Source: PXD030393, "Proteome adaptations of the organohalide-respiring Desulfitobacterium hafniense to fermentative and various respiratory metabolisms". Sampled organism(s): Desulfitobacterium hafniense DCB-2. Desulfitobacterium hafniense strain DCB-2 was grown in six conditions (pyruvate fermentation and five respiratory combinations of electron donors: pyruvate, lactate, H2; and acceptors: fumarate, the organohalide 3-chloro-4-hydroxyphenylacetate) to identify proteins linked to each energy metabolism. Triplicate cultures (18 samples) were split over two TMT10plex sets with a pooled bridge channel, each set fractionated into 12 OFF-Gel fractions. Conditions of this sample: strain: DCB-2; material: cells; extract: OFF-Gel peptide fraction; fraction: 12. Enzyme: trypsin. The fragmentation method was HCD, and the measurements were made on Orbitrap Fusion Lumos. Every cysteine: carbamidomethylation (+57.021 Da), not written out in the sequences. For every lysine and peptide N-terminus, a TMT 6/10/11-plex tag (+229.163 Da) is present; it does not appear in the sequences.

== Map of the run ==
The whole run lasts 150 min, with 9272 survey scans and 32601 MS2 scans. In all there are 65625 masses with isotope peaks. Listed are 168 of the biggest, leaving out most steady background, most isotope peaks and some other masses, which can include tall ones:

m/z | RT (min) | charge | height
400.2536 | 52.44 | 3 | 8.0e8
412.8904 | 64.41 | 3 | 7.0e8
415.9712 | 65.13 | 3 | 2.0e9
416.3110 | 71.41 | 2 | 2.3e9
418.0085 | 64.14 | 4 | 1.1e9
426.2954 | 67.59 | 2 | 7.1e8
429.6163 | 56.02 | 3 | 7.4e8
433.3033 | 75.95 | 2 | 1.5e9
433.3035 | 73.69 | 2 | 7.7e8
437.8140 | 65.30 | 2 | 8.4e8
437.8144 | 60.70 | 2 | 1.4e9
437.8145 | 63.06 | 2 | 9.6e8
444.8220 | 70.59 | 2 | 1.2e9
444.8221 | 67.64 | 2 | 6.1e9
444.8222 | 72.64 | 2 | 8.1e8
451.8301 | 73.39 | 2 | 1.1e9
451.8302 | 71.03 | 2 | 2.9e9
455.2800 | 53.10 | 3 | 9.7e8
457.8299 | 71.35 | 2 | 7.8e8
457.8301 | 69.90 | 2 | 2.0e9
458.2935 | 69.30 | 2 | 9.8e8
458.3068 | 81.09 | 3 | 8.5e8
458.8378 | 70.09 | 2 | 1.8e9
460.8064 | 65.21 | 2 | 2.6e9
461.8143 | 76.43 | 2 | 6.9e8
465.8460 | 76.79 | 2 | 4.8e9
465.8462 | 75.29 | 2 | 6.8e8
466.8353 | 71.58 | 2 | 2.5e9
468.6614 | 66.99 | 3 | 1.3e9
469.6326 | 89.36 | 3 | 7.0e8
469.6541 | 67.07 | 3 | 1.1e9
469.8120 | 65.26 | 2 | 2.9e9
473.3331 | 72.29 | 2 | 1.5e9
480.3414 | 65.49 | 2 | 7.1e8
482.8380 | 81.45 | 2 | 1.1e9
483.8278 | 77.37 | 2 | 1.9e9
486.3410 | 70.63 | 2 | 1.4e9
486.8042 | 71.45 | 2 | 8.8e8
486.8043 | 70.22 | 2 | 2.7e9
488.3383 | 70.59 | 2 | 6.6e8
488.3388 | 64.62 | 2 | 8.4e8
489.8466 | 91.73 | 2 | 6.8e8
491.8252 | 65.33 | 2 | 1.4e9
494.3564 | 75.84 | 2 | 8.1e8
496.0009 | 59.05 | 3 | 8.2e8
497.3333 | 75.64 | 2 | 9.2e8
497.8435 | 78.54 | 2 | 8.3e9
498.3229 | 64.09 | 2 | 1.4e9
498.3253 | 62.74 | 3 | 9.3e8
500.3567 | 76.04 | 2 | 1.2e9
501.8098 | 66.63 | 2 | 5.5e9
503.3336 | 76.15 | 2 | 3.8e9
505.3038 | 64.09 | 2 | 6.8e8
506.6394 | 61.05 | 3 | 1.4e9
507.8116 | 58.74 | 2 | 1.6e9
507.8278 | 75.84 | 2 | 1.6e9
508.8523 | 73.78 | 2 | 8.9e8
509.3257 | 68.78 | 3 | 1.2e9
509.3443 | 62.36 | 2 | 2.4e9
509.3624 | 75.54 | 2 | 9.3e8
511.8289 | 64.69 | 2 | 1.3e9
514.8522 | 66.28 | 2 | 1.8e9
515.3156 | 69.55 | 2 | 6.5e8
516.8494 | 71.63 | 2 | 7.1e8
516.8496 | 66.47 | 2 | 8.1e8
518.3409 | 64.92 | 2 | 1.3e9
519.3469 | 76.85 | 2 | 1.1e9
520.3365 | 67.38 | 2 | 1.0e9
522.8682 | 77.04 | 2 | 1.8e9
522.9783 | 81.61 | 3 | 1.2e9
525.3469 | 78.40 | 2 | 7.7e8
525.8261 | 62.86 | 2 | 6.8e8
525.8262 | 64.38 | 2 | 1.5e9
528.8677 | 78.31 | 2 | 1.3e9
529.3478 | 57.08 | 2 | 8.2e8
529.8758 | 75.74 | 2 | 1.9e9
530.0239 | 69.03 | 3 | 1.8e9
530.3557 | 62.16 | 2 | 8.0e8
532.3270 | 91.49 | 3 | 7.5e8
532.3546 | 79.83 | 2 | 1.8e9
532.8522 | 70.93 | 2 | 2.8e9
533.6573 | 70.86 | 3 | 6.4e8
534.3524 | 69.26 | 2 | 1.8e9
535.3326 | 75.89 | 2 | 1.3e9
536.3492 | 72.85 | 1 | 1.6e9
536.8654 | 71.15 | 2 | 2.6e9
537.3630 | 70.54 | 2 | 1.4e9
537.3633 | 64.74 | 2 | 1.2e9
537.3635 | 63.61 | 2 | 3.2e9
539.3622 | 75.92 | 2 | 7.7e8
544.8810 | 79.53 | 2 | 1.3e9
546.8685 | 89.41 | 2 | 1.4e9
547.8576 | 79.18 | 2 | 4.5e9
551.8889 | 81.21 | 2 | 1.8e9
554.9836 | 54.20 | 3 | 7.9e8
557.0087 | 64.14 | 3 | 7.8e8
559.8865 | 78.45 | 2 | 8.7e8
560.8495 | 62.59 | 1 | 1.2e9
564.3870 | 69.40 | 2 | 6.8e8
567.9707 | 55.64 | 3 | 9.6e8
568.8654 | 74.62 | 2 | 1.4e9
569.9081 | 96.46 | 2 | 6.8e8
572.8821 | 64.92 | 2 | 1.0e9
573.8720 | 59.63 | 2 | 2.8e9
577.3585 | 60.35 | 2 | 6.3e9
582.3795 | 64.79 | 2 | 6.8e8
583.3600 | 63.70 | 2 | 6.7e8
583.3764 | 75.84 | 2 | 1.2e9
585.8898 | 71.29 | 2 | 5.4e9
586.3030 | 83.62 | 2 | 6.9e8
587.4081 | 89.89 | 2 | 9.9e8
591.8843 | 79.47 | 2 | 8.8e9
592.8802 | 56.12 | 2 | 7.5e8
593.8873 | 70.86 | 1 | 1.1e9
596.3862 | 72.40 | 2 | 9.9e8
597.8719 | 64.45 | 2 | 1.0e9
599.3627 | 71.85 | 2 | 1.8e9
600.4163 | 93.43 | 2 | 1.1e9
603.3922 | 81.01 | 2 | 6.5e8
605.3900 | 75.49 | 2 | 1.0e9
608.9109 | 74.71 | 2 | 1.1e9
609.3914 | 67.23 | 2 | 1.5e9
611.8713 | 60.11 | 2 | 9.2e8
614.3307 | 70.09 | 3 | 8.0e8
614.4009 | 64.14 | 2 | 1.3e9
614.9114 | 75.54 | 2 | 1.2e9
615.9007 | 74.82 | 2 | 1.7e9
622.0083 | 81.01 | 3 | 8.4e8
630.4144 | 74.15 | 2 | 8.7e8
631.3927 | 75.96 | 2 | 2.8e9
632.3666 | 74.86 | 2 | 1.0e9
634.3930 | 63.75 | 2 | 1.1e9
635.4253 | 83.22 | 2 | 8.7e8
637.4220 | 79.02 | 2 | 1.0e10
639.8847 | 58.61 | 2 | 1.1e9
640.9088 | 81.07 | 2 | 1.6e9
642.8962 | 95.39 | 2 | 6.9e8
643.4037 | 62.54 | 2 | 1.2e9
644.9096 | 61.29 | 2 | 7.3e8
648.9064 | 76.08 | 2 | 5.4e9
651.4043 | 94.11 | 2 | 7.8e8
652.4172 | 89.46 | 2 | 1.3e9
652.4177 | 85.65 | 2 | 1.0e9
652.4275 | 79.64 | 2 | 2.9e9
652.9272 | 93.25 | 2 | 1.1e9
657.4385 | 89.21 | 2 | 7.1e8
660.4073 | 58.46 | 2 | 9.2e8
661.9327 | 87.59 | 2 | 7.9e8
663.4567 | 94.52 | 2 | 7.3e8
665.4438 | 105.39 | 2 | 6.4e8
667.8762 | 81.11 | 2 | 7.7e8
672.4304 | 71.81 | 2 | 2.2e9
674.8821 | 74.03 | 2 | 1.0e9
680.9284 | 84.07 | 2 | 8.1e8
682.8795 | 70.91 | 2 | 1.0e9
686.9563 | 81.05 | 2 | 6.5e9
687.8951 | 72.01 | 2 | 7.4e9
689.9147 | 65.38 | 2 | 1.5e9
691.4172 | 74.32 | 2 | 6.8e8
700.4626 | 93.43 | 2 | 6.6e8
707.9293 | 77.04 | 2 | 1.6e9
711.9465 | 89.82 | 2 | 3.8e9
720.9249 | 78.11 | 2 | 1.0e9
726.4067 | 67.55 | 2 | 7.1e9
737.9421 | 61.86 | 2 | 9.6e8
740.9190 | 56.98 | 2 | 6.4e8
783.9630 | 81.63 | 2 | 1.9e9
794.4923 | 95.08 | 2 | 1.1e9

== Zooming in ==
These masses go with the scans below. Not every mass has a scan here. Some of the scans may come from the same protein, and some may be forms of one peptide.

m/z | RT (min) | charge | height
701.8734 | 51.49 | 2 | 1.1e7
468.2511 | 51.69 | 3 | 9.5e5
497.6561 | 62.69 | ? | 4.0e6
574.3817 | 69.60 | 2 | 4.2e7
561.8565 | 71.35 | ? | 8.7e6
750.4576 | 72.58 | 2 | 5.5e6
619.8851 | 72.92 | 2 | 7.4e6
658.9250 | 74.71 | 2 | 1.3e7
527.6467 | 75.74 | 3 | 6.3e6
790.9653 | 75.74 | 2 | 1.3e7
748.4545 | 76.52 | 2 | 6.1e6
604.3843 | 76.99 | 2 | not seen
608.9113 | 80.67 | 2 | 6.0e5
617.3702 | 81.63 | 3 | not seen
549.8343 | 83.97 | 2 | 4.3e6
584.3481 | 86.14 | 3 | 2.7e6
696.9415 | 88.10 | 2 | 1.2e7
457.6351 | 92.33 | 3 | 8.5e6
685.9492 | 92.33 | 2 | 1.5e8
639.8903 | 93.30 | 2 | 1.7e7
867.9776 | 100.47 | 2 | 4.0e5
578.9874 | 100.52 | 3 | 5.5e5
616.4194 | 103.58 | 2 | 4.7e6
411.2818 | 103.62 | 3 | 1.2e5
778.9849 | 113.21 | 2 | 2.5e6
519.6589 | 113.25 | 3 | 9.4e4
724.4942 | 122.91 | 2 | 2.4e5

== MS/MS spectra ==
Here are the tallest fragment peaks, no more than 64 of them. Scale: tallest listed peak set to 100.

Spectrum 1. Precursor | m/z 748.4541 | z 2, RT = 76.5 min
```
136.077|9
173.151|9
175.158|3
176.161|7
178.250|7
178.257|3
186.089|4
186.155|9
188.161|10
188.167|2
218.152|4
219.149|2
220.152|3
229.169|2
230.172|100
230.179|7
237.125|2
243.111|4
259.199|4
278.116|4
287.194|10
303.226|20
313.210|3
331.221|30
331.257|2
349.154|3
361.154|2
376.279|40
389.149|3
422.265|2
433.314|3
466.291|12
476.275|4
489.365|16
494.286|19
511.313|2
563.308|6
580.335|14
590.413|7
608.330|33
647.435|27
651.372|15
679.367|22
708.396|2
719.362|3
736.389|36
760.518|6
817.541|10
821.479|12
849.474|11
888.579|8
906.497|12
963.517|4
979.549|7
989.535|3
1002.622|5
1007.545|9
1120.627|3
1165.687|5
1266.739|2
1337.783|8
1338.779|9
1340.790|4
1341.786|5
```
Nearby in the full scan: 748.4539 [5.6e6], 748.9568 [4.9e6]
Matches: {"TYNAGIGTIK": 0.99}
From: Transcriptional regulator, XRE family (Dhaf_0506, B8FU24)
Marked peaks: 376.279 y1, 489.365 y2, 590.413 y3, 647.435 y4, 760.518 y5, 817.541 y6, 888.579 y7, 1002.622 y8, 1165.687 y9, 331.221 b1, 494.286 b2, 608.330 b3, 679.367 b4, 736.389 b5, 849.474 b6, 906.497 b7, 1007.545 b8, 1120.627 b9, 476.275 b2-H2O, 719.362 b5-NH3, 989.535 b8-H2O, 303.226 a1, 466.291 a2, 580.335 a3, 651.372 a4, 708.396 a5, 821.479 a6, 979.549 a8, 186.089 NA internal, 243.111 NAG internal, 278.116 YN internal, 349.154 YNA internal, 136.077 imm(Y), 230.172 cleaved tag

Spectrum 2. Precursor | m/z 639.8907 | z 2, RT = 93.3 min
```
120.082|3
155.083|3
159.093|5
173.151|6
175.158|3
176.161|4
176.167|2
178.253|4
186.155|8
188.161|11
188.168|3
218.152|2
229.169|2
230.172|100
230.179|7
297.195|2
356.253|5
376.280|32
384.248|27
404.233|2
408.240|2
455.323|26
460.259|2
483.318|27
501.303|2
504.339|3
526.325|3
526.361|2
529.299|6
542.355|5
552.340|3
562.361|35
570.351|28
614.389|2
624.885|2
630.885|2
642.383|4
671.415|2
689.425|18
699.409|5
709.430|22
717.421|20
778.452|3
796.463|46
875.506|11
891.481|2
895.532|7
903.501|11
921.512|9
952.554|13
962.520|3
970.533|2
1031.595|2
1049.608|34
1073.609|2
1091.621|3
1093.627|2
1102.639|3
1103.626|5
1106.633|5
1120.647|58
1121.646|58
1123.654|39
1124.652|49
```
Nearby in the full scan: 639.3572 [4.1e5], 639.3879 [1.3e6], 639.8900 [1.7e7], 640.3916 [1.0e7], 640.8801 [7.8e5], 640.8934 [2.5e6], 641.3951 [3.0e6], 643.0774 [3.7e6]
Matches: {"PGVSFWK": 0.99}
From: Binding-protein-dependent transport systems inner membrane component (Dhaf_3019, B8FZY1)
Marked peaks: 376.280 y1, 562.361 y2, 709.430 y3, 796.463 y4, 895.532 y5, 952.554 y6, 384.248 b2, 483.318 b3, 570.351 b4, 717.421 b5, 903.501 b6, 778.452 y4-H2O, 552.340 b4-H2O, 699.409 b5-H2O, 356.253 a2, 455.323 a3, 542.355 a4, 689.425 a5, 875.506 a6, 630.885 p-H2O(2+), 120.082 imm(F), 159.093 imm(W), 230.172 cleaved tag

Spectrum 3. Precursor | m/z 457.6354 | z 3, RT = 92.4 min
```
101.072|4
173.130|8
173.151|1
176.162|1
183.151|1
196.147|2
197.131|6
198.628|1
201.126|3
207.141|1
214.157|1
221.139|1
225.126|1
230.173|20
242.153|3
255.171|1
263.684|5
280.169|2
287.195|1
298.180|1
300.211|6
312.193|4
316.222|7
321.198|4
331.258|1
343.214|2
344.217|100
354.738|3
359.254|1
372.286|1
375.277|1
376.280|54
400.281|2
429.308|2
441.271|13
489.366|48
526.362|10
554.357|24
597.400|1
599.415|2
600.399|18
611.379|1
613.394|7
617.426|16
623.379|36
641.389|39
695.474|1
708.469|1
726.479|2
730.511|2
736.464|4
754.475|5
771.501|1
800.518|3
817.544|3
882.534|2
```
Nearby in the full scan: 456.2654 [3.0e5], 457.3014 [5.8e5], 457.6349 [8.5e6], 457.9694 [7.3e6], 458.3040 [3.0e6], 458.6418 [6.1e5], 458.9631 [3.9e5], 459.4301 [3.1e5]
Matches: {"NPLSLQLK": 0.99}
From: Binding-protein-dependent transport systems inner membrane component (Dhaf_3019, B8FZY1)
Marked peaks: 376.280 y1, 489.366 y2, 617.426 y3, 730.511 y4, 817.544 y5, 344.217 b1, 441.271 b2, 554.357 b3, 641.389 b4, 754.475 b5, 882.534 b6, 359.254 y1-NH3, 599.415 y3-H2O, 600.399 y3-NH3, 800.518 y5-NH3, 623.379 b4-H2O, 736.464 b5-H2O, 316.222 a1, 526.362 a3, 613.394 a4, 726.479 a5, 173.130 LS-CO internal, 201.126 LS internal, 214.157 LQ-CO internal, 242.153 LQ internal, 280.169 PLS-H2O internal, 298.180 PLS internal, 101.072 imm(Q), 230.173 cleaved tag

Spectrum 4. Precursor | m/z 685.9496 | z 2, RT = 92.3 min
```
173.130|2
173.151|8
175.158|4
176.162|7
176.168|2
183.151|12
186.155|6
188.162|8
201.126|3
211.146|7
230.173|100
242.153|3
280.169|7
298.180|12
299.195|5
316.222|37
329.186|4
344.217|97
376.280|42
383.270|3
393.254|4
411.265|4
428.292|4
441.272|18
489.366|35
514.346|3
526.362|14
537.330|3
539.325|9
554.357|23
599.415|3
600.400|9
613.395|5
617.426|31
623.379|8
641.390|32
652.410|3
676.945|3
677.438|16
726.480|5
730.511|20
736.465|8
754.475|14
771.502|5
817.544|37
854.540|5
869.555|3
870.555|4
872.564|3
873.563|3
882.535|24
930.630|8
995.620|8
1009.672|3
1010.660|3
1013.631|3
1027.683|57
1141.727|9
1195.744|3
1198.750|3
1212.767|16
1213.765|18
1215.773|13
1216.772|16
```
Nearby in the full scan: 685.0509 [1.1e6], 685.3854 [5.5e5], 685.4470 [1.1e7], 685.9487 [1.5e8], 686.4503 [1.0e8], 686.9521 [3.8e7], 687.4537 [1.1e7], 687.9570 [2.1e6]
Same neutral mass as scan 3, at another charge and at about the same time. Recurring here: that scan's b4, b5, b6, y1, y2, y3, y4 and y5.
Matches: {"NPLSLQLK": 0.99}
From: Binding-protein-dependent transport systems inner membrane component (Dhaf_3019, B8FZY1)
Marked peaks: 376.280 y1, 489.366 y2, 617.426 y3, 730.511 y4, 817.544 y5, 930.630 y6, 1027.683 y7, 514.346 y7(2+), 344.217 b1, 441.272 b2, 554.357 b3, 641.390 b4, 754.475 b5, 882.535 b6, 995.620 b7, 599.415 y3-H2O, 600.400 y3-NH3, 1009.672 y7-H2O, 1010.660 y7-NH3, 537.330 b3-NH3, 623.379 b4-H2O, 736.465 b5-H2O, 316.222 a1, 526.362 a3, 613.395 a4, 726.480 a5, 854.540 a6, 676.945 p-H2O(2+), 677.438 p-NH3(2+), 173.130 LS-CO internal, 183.151 PL-CO internal, 201.126 LS internal, 211.146 PL internal, 242.153 LQ internal, 280.169 PLS-H2O internal, 298.180 PLS internal, 329.186 SLQ internal, 411.265 PLSL internal, 539.325 PLSLQ internal, 652.410 PLSLQL internal, 230.173 cleaved tag

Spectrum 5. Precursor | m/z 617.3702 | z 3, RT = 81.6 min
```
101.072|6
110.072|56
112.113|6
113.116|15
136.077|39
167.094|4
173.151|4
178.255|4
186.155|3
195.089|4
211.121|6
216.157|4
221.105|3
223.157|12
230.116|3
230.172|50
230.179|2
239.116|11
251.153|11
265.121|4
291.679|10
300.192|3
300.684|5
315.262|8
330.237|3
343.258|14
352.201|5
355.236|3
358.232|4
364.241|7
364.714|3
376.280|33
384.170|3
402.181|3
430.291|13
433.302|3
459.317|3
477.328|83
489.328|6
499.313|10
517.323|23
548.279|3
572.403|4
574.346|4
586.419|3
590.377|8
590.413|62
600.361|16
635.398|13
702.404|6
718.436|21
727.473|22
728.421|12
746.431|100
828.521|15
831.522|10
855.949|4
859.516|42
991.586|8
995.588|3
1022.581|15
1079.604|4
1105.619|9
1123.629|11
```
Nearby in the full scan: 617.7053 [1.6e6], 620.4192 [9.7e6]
Matches: {"LSSTQIYTHLTK": 0.99}
From: Tyrosine recombinase XerC (xerC, B8FRH1)
Marked peaks: 376.280 y1, 477.328 y2, 590.413 y3, 727.473 y4, 364.241 y4(2+), 828.521 y5, 991.586 y6, 343.258 b1, 430.291 b2, 517.323 b3, 746.431 b5, 859.516 b6, 1022.581 b7, 1123.629 b8, 459.317 y2-H2O, 572.403 y3-H2O, 355.236 y4-H2O(2+), 499.313 b3-H2O, 600.361 b4-H2O, 728.421 b5-H2O, 1105.619 b8-H2O, 315.262 a1, 489.328 a3, 718.436 a5, 831.522 a6, 211.121 TH-CO internal, 221.105 TH-H2O internal, 223.157 HL-CO internal, 230.116 TQ internal, 239.116 TH internal, 251.153 HL internal, 265.121 YT internal, 352.201 THL internal, 384.170 YTH-H2O internal, 402.181 YTH internal, 101.072 imm(Q), 110.072 imm(H), 136.077 imm(Y), 230.172 cleaved tag

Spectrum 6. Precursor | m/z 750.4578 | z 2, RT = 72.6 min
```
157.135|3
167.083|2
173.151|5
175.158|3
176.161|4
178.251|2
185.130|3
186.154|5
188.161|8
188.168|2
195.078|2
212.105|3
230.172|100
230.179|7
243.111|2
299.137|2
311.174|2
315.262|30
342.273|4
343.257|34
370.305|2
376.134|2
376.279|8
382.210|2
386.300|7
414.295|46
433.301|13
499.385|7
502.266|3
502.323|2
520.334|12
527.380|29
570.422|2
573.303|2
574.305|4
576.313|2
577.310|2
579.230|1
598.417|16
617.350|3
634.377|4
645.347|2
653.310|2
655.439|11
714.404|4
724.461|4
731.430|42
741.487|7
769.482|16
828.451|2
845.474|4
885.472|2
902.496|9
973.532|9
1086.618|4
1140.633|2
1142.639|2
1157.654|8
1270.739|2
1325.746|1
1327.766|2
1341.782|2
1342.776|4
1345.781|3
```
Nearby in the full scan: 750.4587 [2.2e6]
Matches: {"IALAGNPNSGK": 0.99}
From: Ferrous iron transport protein B (Dhaf_3459, B8FQ16)
Marked peaks: 376.279 y1, 433.301 y2, 520.334 y3, 634.377 y4, 731.430 y5, 845.474 y6, 902.496 y7, 973.532 y8, 1086.618 y9, 1157.654 y10, 343.257 b1, 414.295 b2, 527.380 b3, 598.417 b4, 655.439 b5, 769.482 b6, 502.323 y3-H2O, 617.350 y4-NH3, 714.404 y5-NH3, 828.451 y6-NH3, 885.472 y7-NH3, 1140.633 y10-NH3, 315.262 a1, 386.300 a2, 499.385 a3, 570.422 a4, 741.487 a6, 157.135 AL-CO internal, 185.130 AL internal, 212.105 NP internal, 243.111 AGN internal, 299.137 PNS internal, 230.172 cleaved tag

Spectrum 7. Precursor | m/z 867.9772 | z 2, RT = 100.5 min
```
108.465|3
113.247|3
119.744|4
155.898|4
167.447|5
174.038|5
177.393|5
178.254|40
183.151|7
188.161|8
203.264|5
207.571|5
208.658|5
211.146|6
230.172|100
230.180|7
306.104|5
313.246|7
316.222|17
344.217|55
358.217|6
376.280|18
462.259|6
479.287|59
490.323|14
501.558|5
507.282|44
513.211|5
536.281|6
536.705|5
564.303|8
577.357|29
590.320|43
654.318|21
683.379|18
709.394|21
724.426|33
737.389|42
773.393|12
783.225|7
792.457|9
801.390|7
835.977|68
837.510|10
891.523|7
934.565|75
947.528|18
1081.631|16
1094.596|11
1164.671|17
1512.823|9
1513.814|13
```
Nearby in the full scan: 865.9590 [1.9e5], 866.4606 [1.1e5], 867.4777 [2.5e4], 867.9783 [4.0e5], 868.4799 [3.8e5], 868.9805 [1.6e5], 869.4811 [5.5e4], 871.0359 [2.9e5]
Matches: {"NYM[Oxidation]FPIFSNK": 0.99}
From: Transcriptional regulator, PucR family (Dhaf_1801, B8FQF7)
Marked peaks: 376.280 y1, 490.323 y2, 577.357 y3, 724.426 y4, 837.510 y5, 934.565 y6, 1081.631 y7, 344.217 b1, 507.282 b2, 654.318 b3, 801.390 b4, 1164.671 y8-CH4SO, 590.320 b3-CH4SO, 737.389 b4-CH4SO, 947.528 b6-CH4SO, 1094.596 b7-CH4SO, 316.222 a1, 479.287 a2, 773.393 a4, 835.977 p-CH4SO(2+), 183.151 PI-CO internal, 211.146 PI internal, 358.217 FPI internal, 230.172 cleaved tag

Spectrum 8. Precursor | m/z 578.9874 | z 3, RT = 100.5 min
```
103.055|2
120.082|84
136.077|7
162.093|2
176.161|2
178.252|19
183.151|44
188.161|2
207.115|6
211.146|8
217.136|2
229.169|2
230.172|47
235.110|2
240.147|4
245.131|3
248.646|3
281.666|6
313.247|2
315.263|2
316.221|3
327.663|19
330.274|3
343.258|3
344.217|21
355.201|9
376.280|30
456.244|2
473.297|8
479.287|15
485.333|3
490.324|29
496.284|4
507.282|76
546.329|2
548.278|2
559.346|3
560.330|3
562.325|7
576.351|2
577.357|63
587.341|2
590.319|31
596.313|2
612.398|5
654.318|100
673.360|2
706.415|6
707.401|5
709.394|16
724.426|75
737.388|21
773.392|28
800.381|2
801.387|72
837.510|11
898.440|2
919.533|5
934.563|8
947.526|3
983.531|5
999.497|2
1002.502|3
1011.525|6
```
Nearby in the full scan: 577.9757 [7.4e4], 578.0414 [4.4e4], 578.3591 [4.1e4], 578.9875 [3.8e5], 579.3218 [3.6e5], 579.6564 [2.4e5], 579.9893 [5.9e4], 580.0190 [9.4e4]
Same neutral mass as scan 7, at another charge and at about the same time. Shared peaks include that scan's b3, b4, y1, y2, y3, y4, y5 and y6.
Matches: {"NYM[Oxidation]FPIFSNK": 0.99}
From: Transcriptional regulator, PucR family (Dhaf_1801, B8FQF7)
Marked peaks: 376.280 y1, 490.324 y2, 577.357 y3, 724.426 y4, 837.510 y5, 934.563 y6, 344.217 b1, 507.282 b2, 654.318 b3, 801.387 b4, 898.440 b5, 1011.525 b6, 473.297 y2-NH3, 559.346 y3-H2O, 560.330 y3-NH3, 706.415 y4-H2O, 707.401 y4-NH3, 590.319 b3-CH4SO, 737.388 b4-CH4SO, 947.526 b6-CH4SO, 316.221 a1, 479.287 a2, 773.392 a4, 983.531 a6, 183.151 PI-CO internal, 207.115 FS-CO internal, 211.146 PI internal, 217.136 FP-CO internal, 235.110 FS internal, 245.131 FP internal, 120.082 imm(F), 136.077 imm(Y), 230.172 cleaved tag

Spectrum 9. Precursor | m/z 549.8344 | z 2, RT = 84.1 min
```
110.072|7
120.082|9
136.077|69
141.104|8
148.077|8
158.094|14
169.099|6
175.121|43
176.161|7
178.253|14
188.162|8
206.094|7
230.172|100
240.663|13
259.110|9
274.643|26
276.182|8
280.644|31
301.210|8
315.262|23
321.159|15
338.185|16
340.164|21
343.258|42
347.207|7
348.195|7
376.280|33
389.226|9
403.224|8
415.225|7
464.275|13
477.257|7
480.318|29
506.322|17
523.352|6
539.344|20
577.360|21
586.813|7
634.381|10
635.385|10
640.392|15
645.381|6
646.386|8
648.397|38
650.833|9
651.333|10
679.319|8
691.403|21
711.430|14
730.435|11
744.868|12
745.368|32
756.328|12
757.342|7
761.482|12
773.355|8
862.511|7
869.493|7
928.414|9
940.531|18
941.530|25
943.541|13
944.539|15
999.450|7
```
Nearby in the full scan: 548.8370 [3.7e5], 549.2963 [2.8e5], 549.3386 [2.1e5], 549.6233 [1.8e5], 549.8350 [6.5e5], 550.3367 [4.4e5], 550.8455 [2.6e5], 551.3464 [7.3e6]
Matches: {"AYLALYR": 0.98}
From: DNA-directed DNA polymerase (Dhaf_0050, B8FY14)
Marked peaks: 175.121 y1, 338.185 y2, 301.210 b1, 464.275 b2, 577.360 b3, 648.397 b4, 761.482 b5, 158.094 y1-NH3, 321.159 y2-NH3, 348.195 YLA internal, 136.077 imm(Y), 230.172 cleaved tag

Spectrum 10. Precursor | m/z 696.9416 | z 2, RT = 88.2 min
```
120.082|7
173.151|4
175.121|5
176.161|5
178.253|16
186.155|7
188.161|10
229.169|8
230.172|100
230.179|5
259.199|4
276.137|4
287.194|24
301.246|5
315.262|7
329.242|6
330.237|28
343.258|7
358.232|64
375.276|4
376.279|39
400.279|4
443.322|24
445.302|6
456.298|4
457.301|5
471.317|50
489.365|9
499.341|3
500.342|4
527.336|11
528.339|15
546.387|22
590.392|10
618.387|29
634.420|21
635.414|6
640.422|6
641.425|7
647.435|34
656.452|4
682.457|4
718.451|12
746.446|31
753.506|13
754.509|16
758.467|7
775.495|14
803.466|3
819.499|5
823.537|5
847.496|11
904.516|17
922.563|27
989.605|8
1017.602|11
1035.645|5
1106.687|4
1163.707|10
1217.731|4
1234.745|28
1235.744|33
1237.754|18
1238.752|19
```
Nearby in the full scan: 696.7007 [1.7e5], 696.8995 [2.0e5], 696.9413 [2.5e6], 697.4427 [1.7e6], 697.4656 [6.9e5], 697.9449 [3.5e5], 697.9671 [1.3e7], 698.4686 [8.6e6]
Matches: {"GAIFQTGLK": 0.99}
From: CoA-substrate-specific enzyme activase (Dhaf_4398, B8FVK1)
Marked peaks: 376.279 y1, 489.365 y2, 546.387 y3, 647.435 y4, 775.495 y5, 922.563 y6, 1035.645 y7, 1106.687 y8, 287.194 b1, 358.232 b2, 471.317 b3, 618.387 b4, 746.446 b5, 847.496 b6, 904.516 b7, 1017.602 b8, 758.467 y5-NH3, 259.199 a1, 330.237 a2, 443.322 a3, 590.392 a4, 718.451 a5, 819.499 a6, 989.605 a8, 276.137 FQ internal, 120.082 imm(F), 230.172 cleaved tag

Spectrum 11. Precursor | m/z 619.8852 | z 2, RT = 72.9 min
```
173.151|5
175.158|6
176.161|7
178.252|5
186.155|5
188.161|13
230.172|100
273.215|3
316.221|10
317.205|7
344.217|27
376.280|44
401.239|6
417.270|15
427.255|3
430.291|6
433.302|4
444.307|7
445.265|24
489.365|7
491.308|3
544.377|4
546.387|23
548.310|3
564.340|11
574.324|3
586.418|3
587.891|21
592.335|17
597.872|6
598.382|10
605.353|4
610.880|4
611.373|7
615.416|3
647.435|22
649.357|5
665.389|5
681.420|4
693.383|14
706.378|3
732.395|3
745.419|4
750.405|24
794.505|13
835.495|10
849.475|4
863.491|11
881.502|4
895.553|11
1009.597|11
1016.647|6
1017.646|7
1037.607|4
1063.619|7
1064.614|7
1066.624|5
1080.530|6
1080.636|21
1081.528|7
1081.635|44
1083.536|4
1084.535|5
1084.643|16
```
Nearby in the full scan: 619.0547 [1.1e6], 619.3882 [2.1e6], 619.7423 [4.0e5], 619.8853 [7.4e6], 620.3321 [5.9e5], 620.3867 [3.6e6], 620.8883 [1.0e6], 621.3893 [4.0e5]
Matches: {"NTFTGIK": 0.99}
From: Binding-protein-dependent transport systems inner membrane component (Dhaf_2803, B8FXA8)
Marked peaks: 376.280 y1, 489.365 y2, 546.387 y3, 647.435 y4, 794.505 y5, 895.553 y6, 344.217 b1, 445.265 b2, 592.335 b3, 693.383 b4, 750.405 b5, 863.491 b6, 427.255 b2-H2O, 574.324 b3-H2O, 732.395 b5-H2O, 316.221 a1, 417.270 a2, 564.340 a3, 665.389 a4, 835.495 a6, 610.880 p-H2O(2+), 611.373 p-NH3(2+), 230.172 cleaved tag

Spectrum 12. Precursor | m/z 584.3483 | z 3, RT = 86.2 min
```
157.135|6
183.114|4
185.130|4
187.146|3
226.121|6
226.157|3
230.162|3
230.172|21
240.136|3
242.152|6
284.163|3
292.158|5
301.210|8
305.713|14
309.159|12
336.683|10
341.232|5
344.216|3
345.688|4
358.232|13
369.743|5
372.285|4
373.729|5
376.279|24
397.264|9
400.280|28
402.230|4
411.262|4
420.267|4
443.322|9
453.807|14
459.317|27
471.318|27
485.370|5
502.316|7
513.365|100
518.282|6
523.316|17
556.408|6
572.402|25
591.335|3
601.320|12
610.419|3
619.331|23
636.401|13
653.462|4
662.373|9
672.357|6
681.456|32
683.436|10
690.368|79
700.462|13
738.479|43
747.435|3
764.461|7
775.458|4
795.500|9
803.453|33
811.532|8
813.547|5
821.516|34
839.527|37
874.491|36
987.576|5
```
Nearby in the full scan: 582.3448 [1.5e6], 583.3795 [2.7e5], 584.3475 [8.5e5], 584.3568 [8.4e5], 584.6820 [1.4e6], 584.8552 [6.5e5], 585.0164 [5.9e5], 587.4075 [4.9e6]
Matches: {"NSSTAIALQLM[Oxidation]K": 0.99}
From: Transcriptional regulator, PucR family (Dhaf_1801, B8FQF7)
Marked peaks: 376.279 y1, 523.316 y2, 636.401 y3, 764.461 y4, 344.216 b1, 518.282 b3, 619.331 b4, 690.368 b5, 803.453 b6, 874.491 b7, 987.576 b8, 459.317 y2-CH4SO, 572.402 y3-CH4SO, 700.462 y4-CH4SO, 747.435 y4-NH3, 813.547 y5-CH4SO, 601.320 b4-H2O, 672.357 b5-H2O, 591.335 a4, 662.373 a5, 775.458 a6, 230.172 cleaved tag

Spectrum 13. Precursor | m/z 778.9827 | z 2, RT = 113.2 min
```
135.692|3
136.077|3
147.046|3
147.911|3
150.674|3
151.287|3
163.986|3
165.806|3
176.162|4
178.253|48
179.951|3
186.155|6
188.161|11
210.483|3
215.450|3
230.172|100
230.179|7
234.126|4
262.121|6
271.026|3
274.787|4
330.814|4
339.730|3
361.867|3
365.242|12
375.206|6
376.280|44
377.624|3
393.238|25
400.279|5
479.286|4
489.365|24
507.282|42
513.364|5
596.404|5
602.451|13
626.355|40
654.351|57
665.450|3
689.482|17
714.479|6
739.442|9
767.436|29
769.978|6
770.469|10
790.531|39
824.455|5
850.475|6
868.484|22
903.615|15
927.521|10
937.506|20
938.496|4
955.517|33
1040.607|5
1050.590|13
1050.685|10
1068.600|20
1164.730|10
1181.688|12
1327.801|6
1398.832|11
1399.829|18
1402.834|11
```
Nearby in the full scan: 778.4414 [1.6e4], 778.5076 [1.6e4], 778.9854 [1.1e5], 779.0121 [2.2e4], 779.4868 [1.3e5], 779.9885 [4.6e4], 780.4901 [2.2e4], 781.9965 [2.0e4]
Matches: {"YNFITSIIK": 0.99}
From: Ferrous iron transport protein B (Dhaf_3459, B8FQ16)
Marked peaks: 376.280 y1, 489.365 y2, 602.451 y3, 689.482 y4, 790.531 y5, 903.615 y6, 1050.685 y7, 1164.730 y8, 393.238 b1, 507.282 b2, 654.351 b3, 767.436 b4, 868.484 b5, 955.517 b6, 1068.600 b7, 1181.688 b8, 850.475 b5-H2O, 937.506 b6-H2O, 938.496 b6-NH3, 1050.590 b7-H2O, 365.242 a1, 479.286 a2, 626.355 a3, 739.442 a4, 927.521 a6, 1040.607 a7, 769.978 p-H2O(2+), 770.469 p-NH3(2+), 234.126 NF-CO internal, 262.121 NF internal, 375.206 NFI internal, 136.077 imm(Y), 230.172 cleaved tag

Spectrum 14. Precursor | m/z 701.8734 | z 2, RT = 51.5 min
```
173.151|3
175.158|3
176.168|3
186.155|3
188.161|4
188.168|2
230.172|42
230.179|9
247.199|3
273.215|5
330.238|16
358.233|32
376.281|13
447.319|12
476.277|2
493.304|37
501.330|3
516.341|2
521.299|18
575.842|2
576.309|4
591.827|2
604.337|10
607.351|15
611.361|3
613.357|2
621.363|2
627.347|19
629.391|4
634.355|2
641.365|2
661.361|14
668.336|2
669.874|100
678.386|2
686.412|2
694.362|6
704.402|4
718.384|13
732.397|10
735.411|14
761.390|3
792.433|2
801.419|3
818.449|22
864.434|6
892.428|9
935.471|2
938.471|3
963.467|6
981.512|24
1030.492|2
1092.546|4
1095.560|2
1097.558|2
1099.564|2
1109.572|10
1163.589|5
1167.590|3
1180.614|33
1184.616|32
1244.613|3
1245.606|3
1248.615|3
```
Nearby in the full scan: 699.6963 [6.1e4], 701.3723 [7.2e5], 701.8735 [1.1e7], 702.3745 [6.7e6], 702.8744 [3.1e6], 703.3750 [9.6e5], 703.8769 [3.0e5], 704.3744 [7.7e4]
Matches: {"QYM[Oxidation]QCAK": 0.99}
From: Orotate phosphoribosyltransferase (pyrE, B8FT06)
Marked peaks: 376.281 y1, 447.319 y2, 607.351 y3, 735.411 y4, 358.233 b1, 521.299 b2, 668.336 b3, 718.384 y4-NH3, 818.449 y5-CH4SO, 981.512 y6-CH4SO, 604.337 b3-CH4SO, 732.397 b4-CH4SO, 892.428 b5-CH4SO, 963.467 b6-CH4SO, 330.238 a1, 493.304 a2, 669.874 p-CH4SO(2+), 230.172 cleaved tag

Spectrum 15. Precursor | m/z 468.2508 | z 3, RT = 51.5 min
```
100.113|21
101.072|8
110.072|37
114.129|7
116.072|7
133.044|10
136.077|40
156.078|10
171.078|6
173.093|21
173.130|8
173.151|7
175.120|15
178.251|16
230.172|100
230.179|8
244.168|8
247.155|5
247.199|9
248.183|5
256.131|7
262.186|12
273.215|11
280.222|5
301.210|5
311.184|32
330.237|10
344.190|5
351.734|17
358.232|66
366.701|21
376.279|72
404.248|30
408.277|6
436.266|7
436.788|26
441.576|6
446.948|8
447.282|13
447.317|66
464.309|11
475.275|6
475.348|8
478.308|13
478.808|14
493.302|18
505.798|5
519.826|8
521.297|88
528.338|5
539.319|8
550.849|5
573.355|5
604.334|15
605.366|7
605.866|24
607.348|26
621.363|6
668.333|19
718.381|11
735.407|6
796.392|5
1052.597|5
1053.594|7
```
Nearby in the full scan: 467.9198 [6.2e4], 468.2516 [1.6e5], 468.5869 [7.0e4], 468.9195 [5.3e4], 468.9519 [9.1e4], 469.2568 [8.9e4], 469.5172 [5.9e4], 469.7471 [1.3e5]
The same neutral mass as scan 14, in a different charge state and at about the same time. The peaks in common include scan 14's b1, b2, b3, y1, y2, y3 and y4.
Matches: {"QYM[Oxidation]QCAK": 0.99}
From: Orotate phosphoribosyltransferase (pyrE, B8FT06)
Marked peaks: 376.279 y1, 447.317 y2, 607.348 y3, 735.407 y4, 358.232 b1, 521.297 b2, 668.333 b3, 796.392 b4, 718.381 y4-NH3, 604.334 b3-CH4SO, 330.237 a1, 493.302 a2, 101.072 imm(Q), 133.044 imm(C(cam)), 136.077 imm(Y), 230.172 cleaved tag

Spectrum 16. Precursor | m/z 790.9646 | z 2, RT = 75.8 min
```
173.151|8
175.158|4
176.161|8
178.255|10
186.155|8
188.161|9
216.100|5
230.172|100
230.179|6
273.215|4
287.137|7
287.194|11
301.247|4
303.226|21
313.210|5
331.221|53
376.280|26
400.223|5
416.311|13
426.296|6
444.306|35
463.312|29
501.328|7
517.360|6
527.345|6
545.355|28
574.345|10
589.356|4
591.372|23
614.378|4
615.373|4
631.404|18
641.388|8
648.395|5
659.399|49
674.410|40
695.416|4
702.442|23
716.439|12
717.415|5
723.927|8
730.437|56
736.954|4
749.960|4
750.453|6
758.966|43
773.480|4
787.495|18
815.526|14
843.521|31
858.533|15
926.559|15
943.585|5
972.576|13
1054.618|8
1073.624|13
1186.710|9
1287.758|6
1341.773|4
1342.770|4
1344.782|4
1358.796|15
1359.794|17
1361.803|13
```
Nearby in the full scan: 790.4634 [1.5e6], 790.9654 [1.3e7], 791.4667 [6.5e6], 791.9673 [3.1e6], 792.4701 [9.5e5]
Matches: {"TLTNALM[Oxidation]QSK": 0.99}
From: DNA-directed DNA polymerase (Dhaf_0050, B8FY14)
Marked peaks: 376.280 y1, 463.312 y2, 591.372 y3, 331.221 b1, 444.306 b2, 545.355 b3, 659.399 b4, 730.437 b5, 843.521 b6, 574.345 y3-NH3, 674.410 y4-CH4SO, 787.495 y5-CH4SO, 858.533 y6-CH4SO, 972.576 y7-CH4SO, 1073.624 y8-CH4SO, 1186.710 y9-CH4SO, 426.296 b2-H2O, 527.345 b3-H2O, 641.388 b4-H2O, 926.559 b7-CH4SO, 1054.618 b8-CH4SO, 303.226 a1, 416.311 a2, 517.360 a3, 631.404 a4, 702.442 a5, 815.526 a6, 758.966 p-CH4SO(2+), 216.100 TN internal, 287.137 TNA internal, 400.223 LTNA internal, 230.172 cleaved tag

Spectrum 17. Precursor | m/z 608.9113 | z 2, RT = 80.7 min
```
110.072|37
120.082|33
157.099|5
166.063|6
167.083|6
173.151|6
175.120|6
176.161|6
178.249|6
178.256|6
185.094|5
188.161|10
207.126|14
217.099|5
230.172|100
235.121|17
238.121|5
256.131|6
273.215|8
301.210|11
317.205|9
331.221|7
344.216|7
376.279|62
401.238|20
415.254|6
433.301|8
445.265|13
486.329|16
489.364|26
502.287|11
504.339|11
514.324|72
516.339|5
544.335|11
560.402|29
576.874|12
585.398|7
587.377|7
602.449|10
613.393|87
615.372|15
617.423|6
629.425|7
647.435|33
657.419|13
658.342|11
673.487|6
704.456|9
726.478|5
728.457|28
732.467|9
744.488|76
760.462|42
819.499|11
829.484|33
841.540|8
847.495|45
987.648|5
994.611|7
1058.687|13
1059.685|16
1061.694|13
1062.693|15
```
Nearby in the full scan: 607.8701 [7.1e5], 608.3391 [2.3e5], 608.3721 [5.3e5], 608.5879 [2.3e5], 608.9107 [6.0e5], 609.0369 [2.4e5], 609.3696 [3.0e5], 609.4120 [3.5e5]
Matches: {"SQVLALK": 0.95}
From: Binding-protein-dependent transport systems inner membrane component (Dhaf_3019, B8FZY1)
Marked peaks: 376.279 y1, 489.364 y2, 560.402 y3, 673.487 y4, 317.205 b1, 445.265 b2, 544.335 b3, 657.419 b4, 728.457 b5, 841.540 b6, 516.339 a3, 629.425 a4, 230.172 cleaved tag

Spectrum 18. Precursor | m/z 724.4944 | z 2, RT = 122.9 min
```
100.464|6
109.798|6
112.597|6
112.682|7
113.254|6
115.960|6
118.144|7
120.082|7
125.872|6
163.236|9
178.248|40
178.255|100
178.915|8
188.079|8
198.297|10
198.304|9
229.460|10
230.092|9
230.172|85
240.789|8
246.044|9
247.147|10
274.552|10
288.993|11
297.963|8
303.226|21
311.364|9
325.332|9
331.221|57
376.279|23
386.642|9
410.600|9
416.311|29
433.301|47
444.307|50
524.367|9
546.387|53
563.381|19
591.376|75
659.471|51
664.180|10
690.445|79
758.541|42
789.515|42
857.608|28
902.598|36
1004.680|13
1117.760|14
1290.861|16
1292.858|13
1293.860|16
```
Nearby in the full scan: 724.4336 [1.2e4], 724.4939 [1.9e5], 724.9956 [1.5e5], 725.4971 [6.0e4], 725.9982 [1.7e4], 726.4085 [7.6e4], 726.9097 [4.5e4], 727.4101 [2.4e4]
Matches: {"TIFVVLLGK": 0.99}
From: Undecaprenyl-phosphate galactose phosphotransferase (Dhaf_4500, B8FWK3)
Marked peaks: 376.279 y1, 433.301 y2, 546.387 y3, 659.471 y4, 758.541 y5, 857.608 y6, 1004.680 y7, 1117.760 y8, 331.221 b1, 444.307 b2, 591.376 b3, 690.445 b4, 789.515 b5, 902.598 b6, 303.226 a1, 416.311 a2, 563.381 a3, 247.147 FV internal, 120.082 imm(F), 230.172 cleaved tag

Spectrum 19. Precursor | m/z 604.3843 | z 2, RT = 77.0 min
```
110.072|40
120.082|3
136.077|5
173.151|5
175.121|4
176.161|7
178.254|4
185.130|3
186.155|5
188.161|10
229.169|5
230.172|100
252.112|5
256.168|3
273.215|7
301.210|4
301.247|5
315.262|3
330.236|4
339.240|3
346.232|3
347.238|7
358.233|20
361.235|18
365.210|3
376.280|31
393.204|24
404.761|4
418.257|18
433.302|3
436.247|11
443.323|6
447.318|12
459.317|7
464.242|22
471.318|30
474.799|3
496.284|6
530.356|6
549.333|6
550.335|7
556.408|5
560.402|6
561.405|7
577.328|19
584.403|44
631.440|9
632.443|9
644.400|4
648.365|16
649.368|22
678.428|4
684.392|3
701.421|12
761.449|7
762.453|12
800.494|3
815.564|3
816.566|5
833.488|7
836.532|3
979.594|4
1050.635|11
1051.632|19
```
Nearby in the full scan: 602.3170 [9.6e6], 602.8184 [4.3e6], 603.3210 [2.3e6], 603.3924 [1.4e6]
Matches: {"VTM[Oxidation]ALAK": 0.50}
From: Ferredoxin (Dhaf_1972, B8FR97), if the peptide is right
Marked peaks: 376.280 y1, 447.318 y2, 560.402 y3, 631.440 y4, 577.328 b3, 648.365 b4, 761.449 b5, 301.247 a1, 549.333 a3, 230.172 cleaved tag

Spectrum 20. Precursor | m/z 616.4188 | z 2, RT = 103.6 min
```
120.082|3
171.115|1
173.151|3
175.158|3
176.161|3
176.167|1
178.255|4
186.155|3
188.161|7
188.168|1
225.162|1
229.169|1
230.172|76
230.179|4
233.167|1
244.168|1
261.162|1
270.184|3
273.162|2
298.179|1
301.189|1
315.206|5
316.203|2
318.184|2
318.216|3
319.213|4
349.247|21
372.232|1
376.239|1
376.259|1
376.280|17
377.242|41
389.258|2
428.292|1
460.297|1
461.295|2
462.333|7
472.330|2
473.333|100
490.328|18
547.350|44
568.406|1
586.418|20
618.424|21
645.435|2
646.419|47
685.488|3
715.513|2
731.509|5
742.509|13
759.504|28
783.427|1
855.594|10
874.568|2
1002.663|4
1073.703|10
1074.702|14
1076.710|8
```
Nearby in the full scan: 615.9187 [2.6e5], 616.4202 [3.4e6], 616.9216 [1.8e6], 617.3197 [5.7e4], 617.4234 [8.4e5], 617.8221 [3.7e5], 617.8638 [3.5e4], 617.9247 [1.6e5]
Matches: {"FLGVLPK": 0.95}
From: Transcriptional regulator, PucR family (Dhaf_1801, B8FQF7)
Marked peaks: 376.280 y1, 473.333 y2, 586.418 y3, 685.488 y4, 742.509 y5, 855.594 y6, 377.242 b1, 490.328 b2, 547.350 b3, 646.419 b4, 759.504 b5, 568.406 y3-H2O, 349.247 a1, 462.333 a2, 618.424 a4, 731.509 a5, 171.115 LG internal, 270.184 LGV internal, 120.082 imm(F), 230.172 cleaved tag

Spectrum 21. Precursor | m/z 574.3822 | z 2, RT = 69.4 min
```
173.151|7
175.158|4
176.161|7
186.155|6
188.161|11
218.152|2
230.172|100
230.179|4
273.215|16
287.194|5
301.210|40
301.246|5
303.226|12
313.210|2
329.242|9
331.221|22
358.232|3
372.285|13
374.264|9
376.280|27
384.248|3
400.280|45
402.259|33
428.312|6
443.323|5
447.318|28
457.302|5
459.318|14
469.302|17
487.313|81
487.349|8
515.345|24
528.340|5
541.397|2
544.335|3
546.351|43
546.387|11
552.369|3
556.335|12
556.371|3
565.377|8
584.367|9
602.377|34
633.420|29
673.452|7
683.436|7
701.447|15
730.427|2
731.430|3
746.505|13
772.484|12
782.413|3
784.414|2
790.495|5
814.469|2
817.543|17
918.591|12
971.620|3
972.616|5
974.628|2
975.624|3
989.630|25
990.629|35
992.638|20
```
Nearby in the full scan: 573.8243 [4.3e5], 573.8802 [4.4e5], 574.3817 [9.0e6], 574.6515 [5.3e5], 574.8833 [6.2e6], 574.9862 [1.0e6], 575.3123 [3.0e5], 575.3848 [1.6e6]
Matches: {"TALSVAK": 0.99}
From: Transcriptional regulator, PucR family (Dhaf_1801, B8FQF7)
Marked peaks: 376.280 y1, 447.318 y2, 546.387 y3, 633.420 y4, 746.505 y5, 817.543 y6, 331.221 b1, 402.259 b2, 515.345 b3, 602.377 b4, 701.447 b5, 772.484 b6, 384.248 b2-H2O, 584.367 b4-H2O, 683.436 b5-H2O, 303.226 a1, 374.264 a2, 487.349 a3, 673.452 a5, 565.377 p-H2O(2+), 230.172 cleaved tag

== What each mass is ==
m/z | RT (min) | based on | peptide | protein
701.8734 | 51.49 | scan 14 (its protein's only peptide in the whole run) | QYM[Oxidation]QCAK | pyrE (rests on one peptide)
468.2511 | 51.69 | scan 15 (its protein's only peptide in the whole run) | QYM[Oxidation]QCAK | pyrE (rests on one peptide)
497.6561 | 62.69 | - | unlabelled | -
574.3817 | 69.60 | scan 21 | TALSVAK | Transcriptional regulator, PucR family (B8FQF7)
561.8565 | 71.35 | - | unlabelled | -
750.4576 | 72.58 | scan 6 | IALAGNPNSGK | Ferrous iron transport protein B (B8FQ16)
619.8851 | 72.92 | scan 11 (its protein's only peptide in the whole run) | NTFTGIK | Binding-protein-dependent transport systems inner membrane component (B8FXA8) (rests on one peptide)
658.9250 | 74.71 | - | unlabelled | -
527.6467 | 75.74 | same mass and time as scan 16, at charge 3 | TLTNALM[Oxidation]QSK | DNA-directed DNA polymerase (B8FY14)
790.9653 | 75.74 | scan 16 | TLTNALM[Oxidation]QSK | DNA-directed DNA polymerase (B8FY14)
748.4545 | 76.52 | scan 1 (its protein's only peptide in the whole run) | TYNAGIGTIK | Transcriptional regulator, XRE family (B8FU24) (rests on one peptide)
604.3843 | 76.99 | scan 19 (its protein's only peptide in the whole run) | VTM[Oxidation]ALAK (uncertain) | Ferredoxin (B8FR97), if the peptide is right (rests on one peptide)
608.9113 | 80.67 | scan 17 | SQVLALK | Binding-protein-dependent transport systems inner membrane component (B8FZY1)
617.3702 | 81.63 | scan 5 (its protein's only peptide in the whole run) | LSSTQIYTHLTK | xerC (rests on one peptide)
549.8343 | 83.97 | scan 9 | AYLALYR | DNA-directed DNA polymerase (B8FY14)
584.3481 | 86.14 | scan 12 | NSSTAIALQLM[Oxidation]K | Transcriptional regulator, PucR family (B8FQF7)
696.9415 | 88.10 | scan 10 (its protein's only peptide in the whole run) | GAIFQTGLK | CoA-substrate-specific enzyme activase (B8FVK1) (rests on one peptide)
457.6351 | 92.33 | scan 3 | NPLSLQLK | Binding-protein-dependent transport systems inner membrane component (B8FZY1)
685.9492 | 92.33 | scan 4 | NPLSLQLK | Binding-protein-dependent transport systems inner membrane component (B8FZY1)
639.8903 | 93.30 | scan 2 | PGVSFWK | Binding-protein-dependent transport systems inner membrane component (B8FZY1)
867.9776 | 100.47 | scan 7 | NYM[Oxidation]FPIFSNK | Transcriptional regulator, PucR family (B8FQF7)
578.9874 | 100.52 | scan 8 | NYM[Oxidation]FPIFSNK | Transcriptional regulator, PucR family (B8FQF7)
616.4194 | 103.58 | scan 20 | FLGVLPK | Transcriptional regulator, PucR family (B8FQF7)
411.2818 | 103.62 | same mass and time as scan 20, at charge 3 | FLGVLPK | Transcriptional regulator, PucR family (B8FQF7)
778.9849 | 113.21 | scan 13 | YNFITSIIK | Ferrous iron transport protein B (B8FQ16)
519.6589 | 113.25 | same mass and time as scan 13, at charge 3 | YNFITSIIK | Ferrous iron transport protein B (B8FQ16)
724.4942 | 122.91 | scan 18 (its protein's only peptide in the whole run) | TIFVVLLGK | Undecaprenyl-phosphate galactose phosphotransferase (B8FWK3) (rests on one peptide)

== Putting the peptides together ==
- Scans 2, 3, 4 and 17: 3 peptides of Binding-protein-dependent transport systems inner membrane component (Dhaf_3019, B8FZY1). These scans cover residues 5-12, 32-38 and 229-235 of its 347 residues.
- Scans 6 and 13: 2 peptides of Ferrous iron transport protein B (Dhaf_3459, B8FQ16). These scans cover residues 5-15 and 244-252 of its 715 residues.
- Scans 7, 8, 12, 20 and 21: 4 peptides of Transcriptional regulator, PucR family (Dhaf_1801, B8FQF7). These scans cover residues 86-92, 240-249, 274-285 and 438-444 of its 562 residues.
- Scans 9 and 16: 2 peptides of DNA-directed DNA polymerase (Dhaf_0050, B8FY14). These scans cover residues 2-8 and 27-36 of its 554 residues.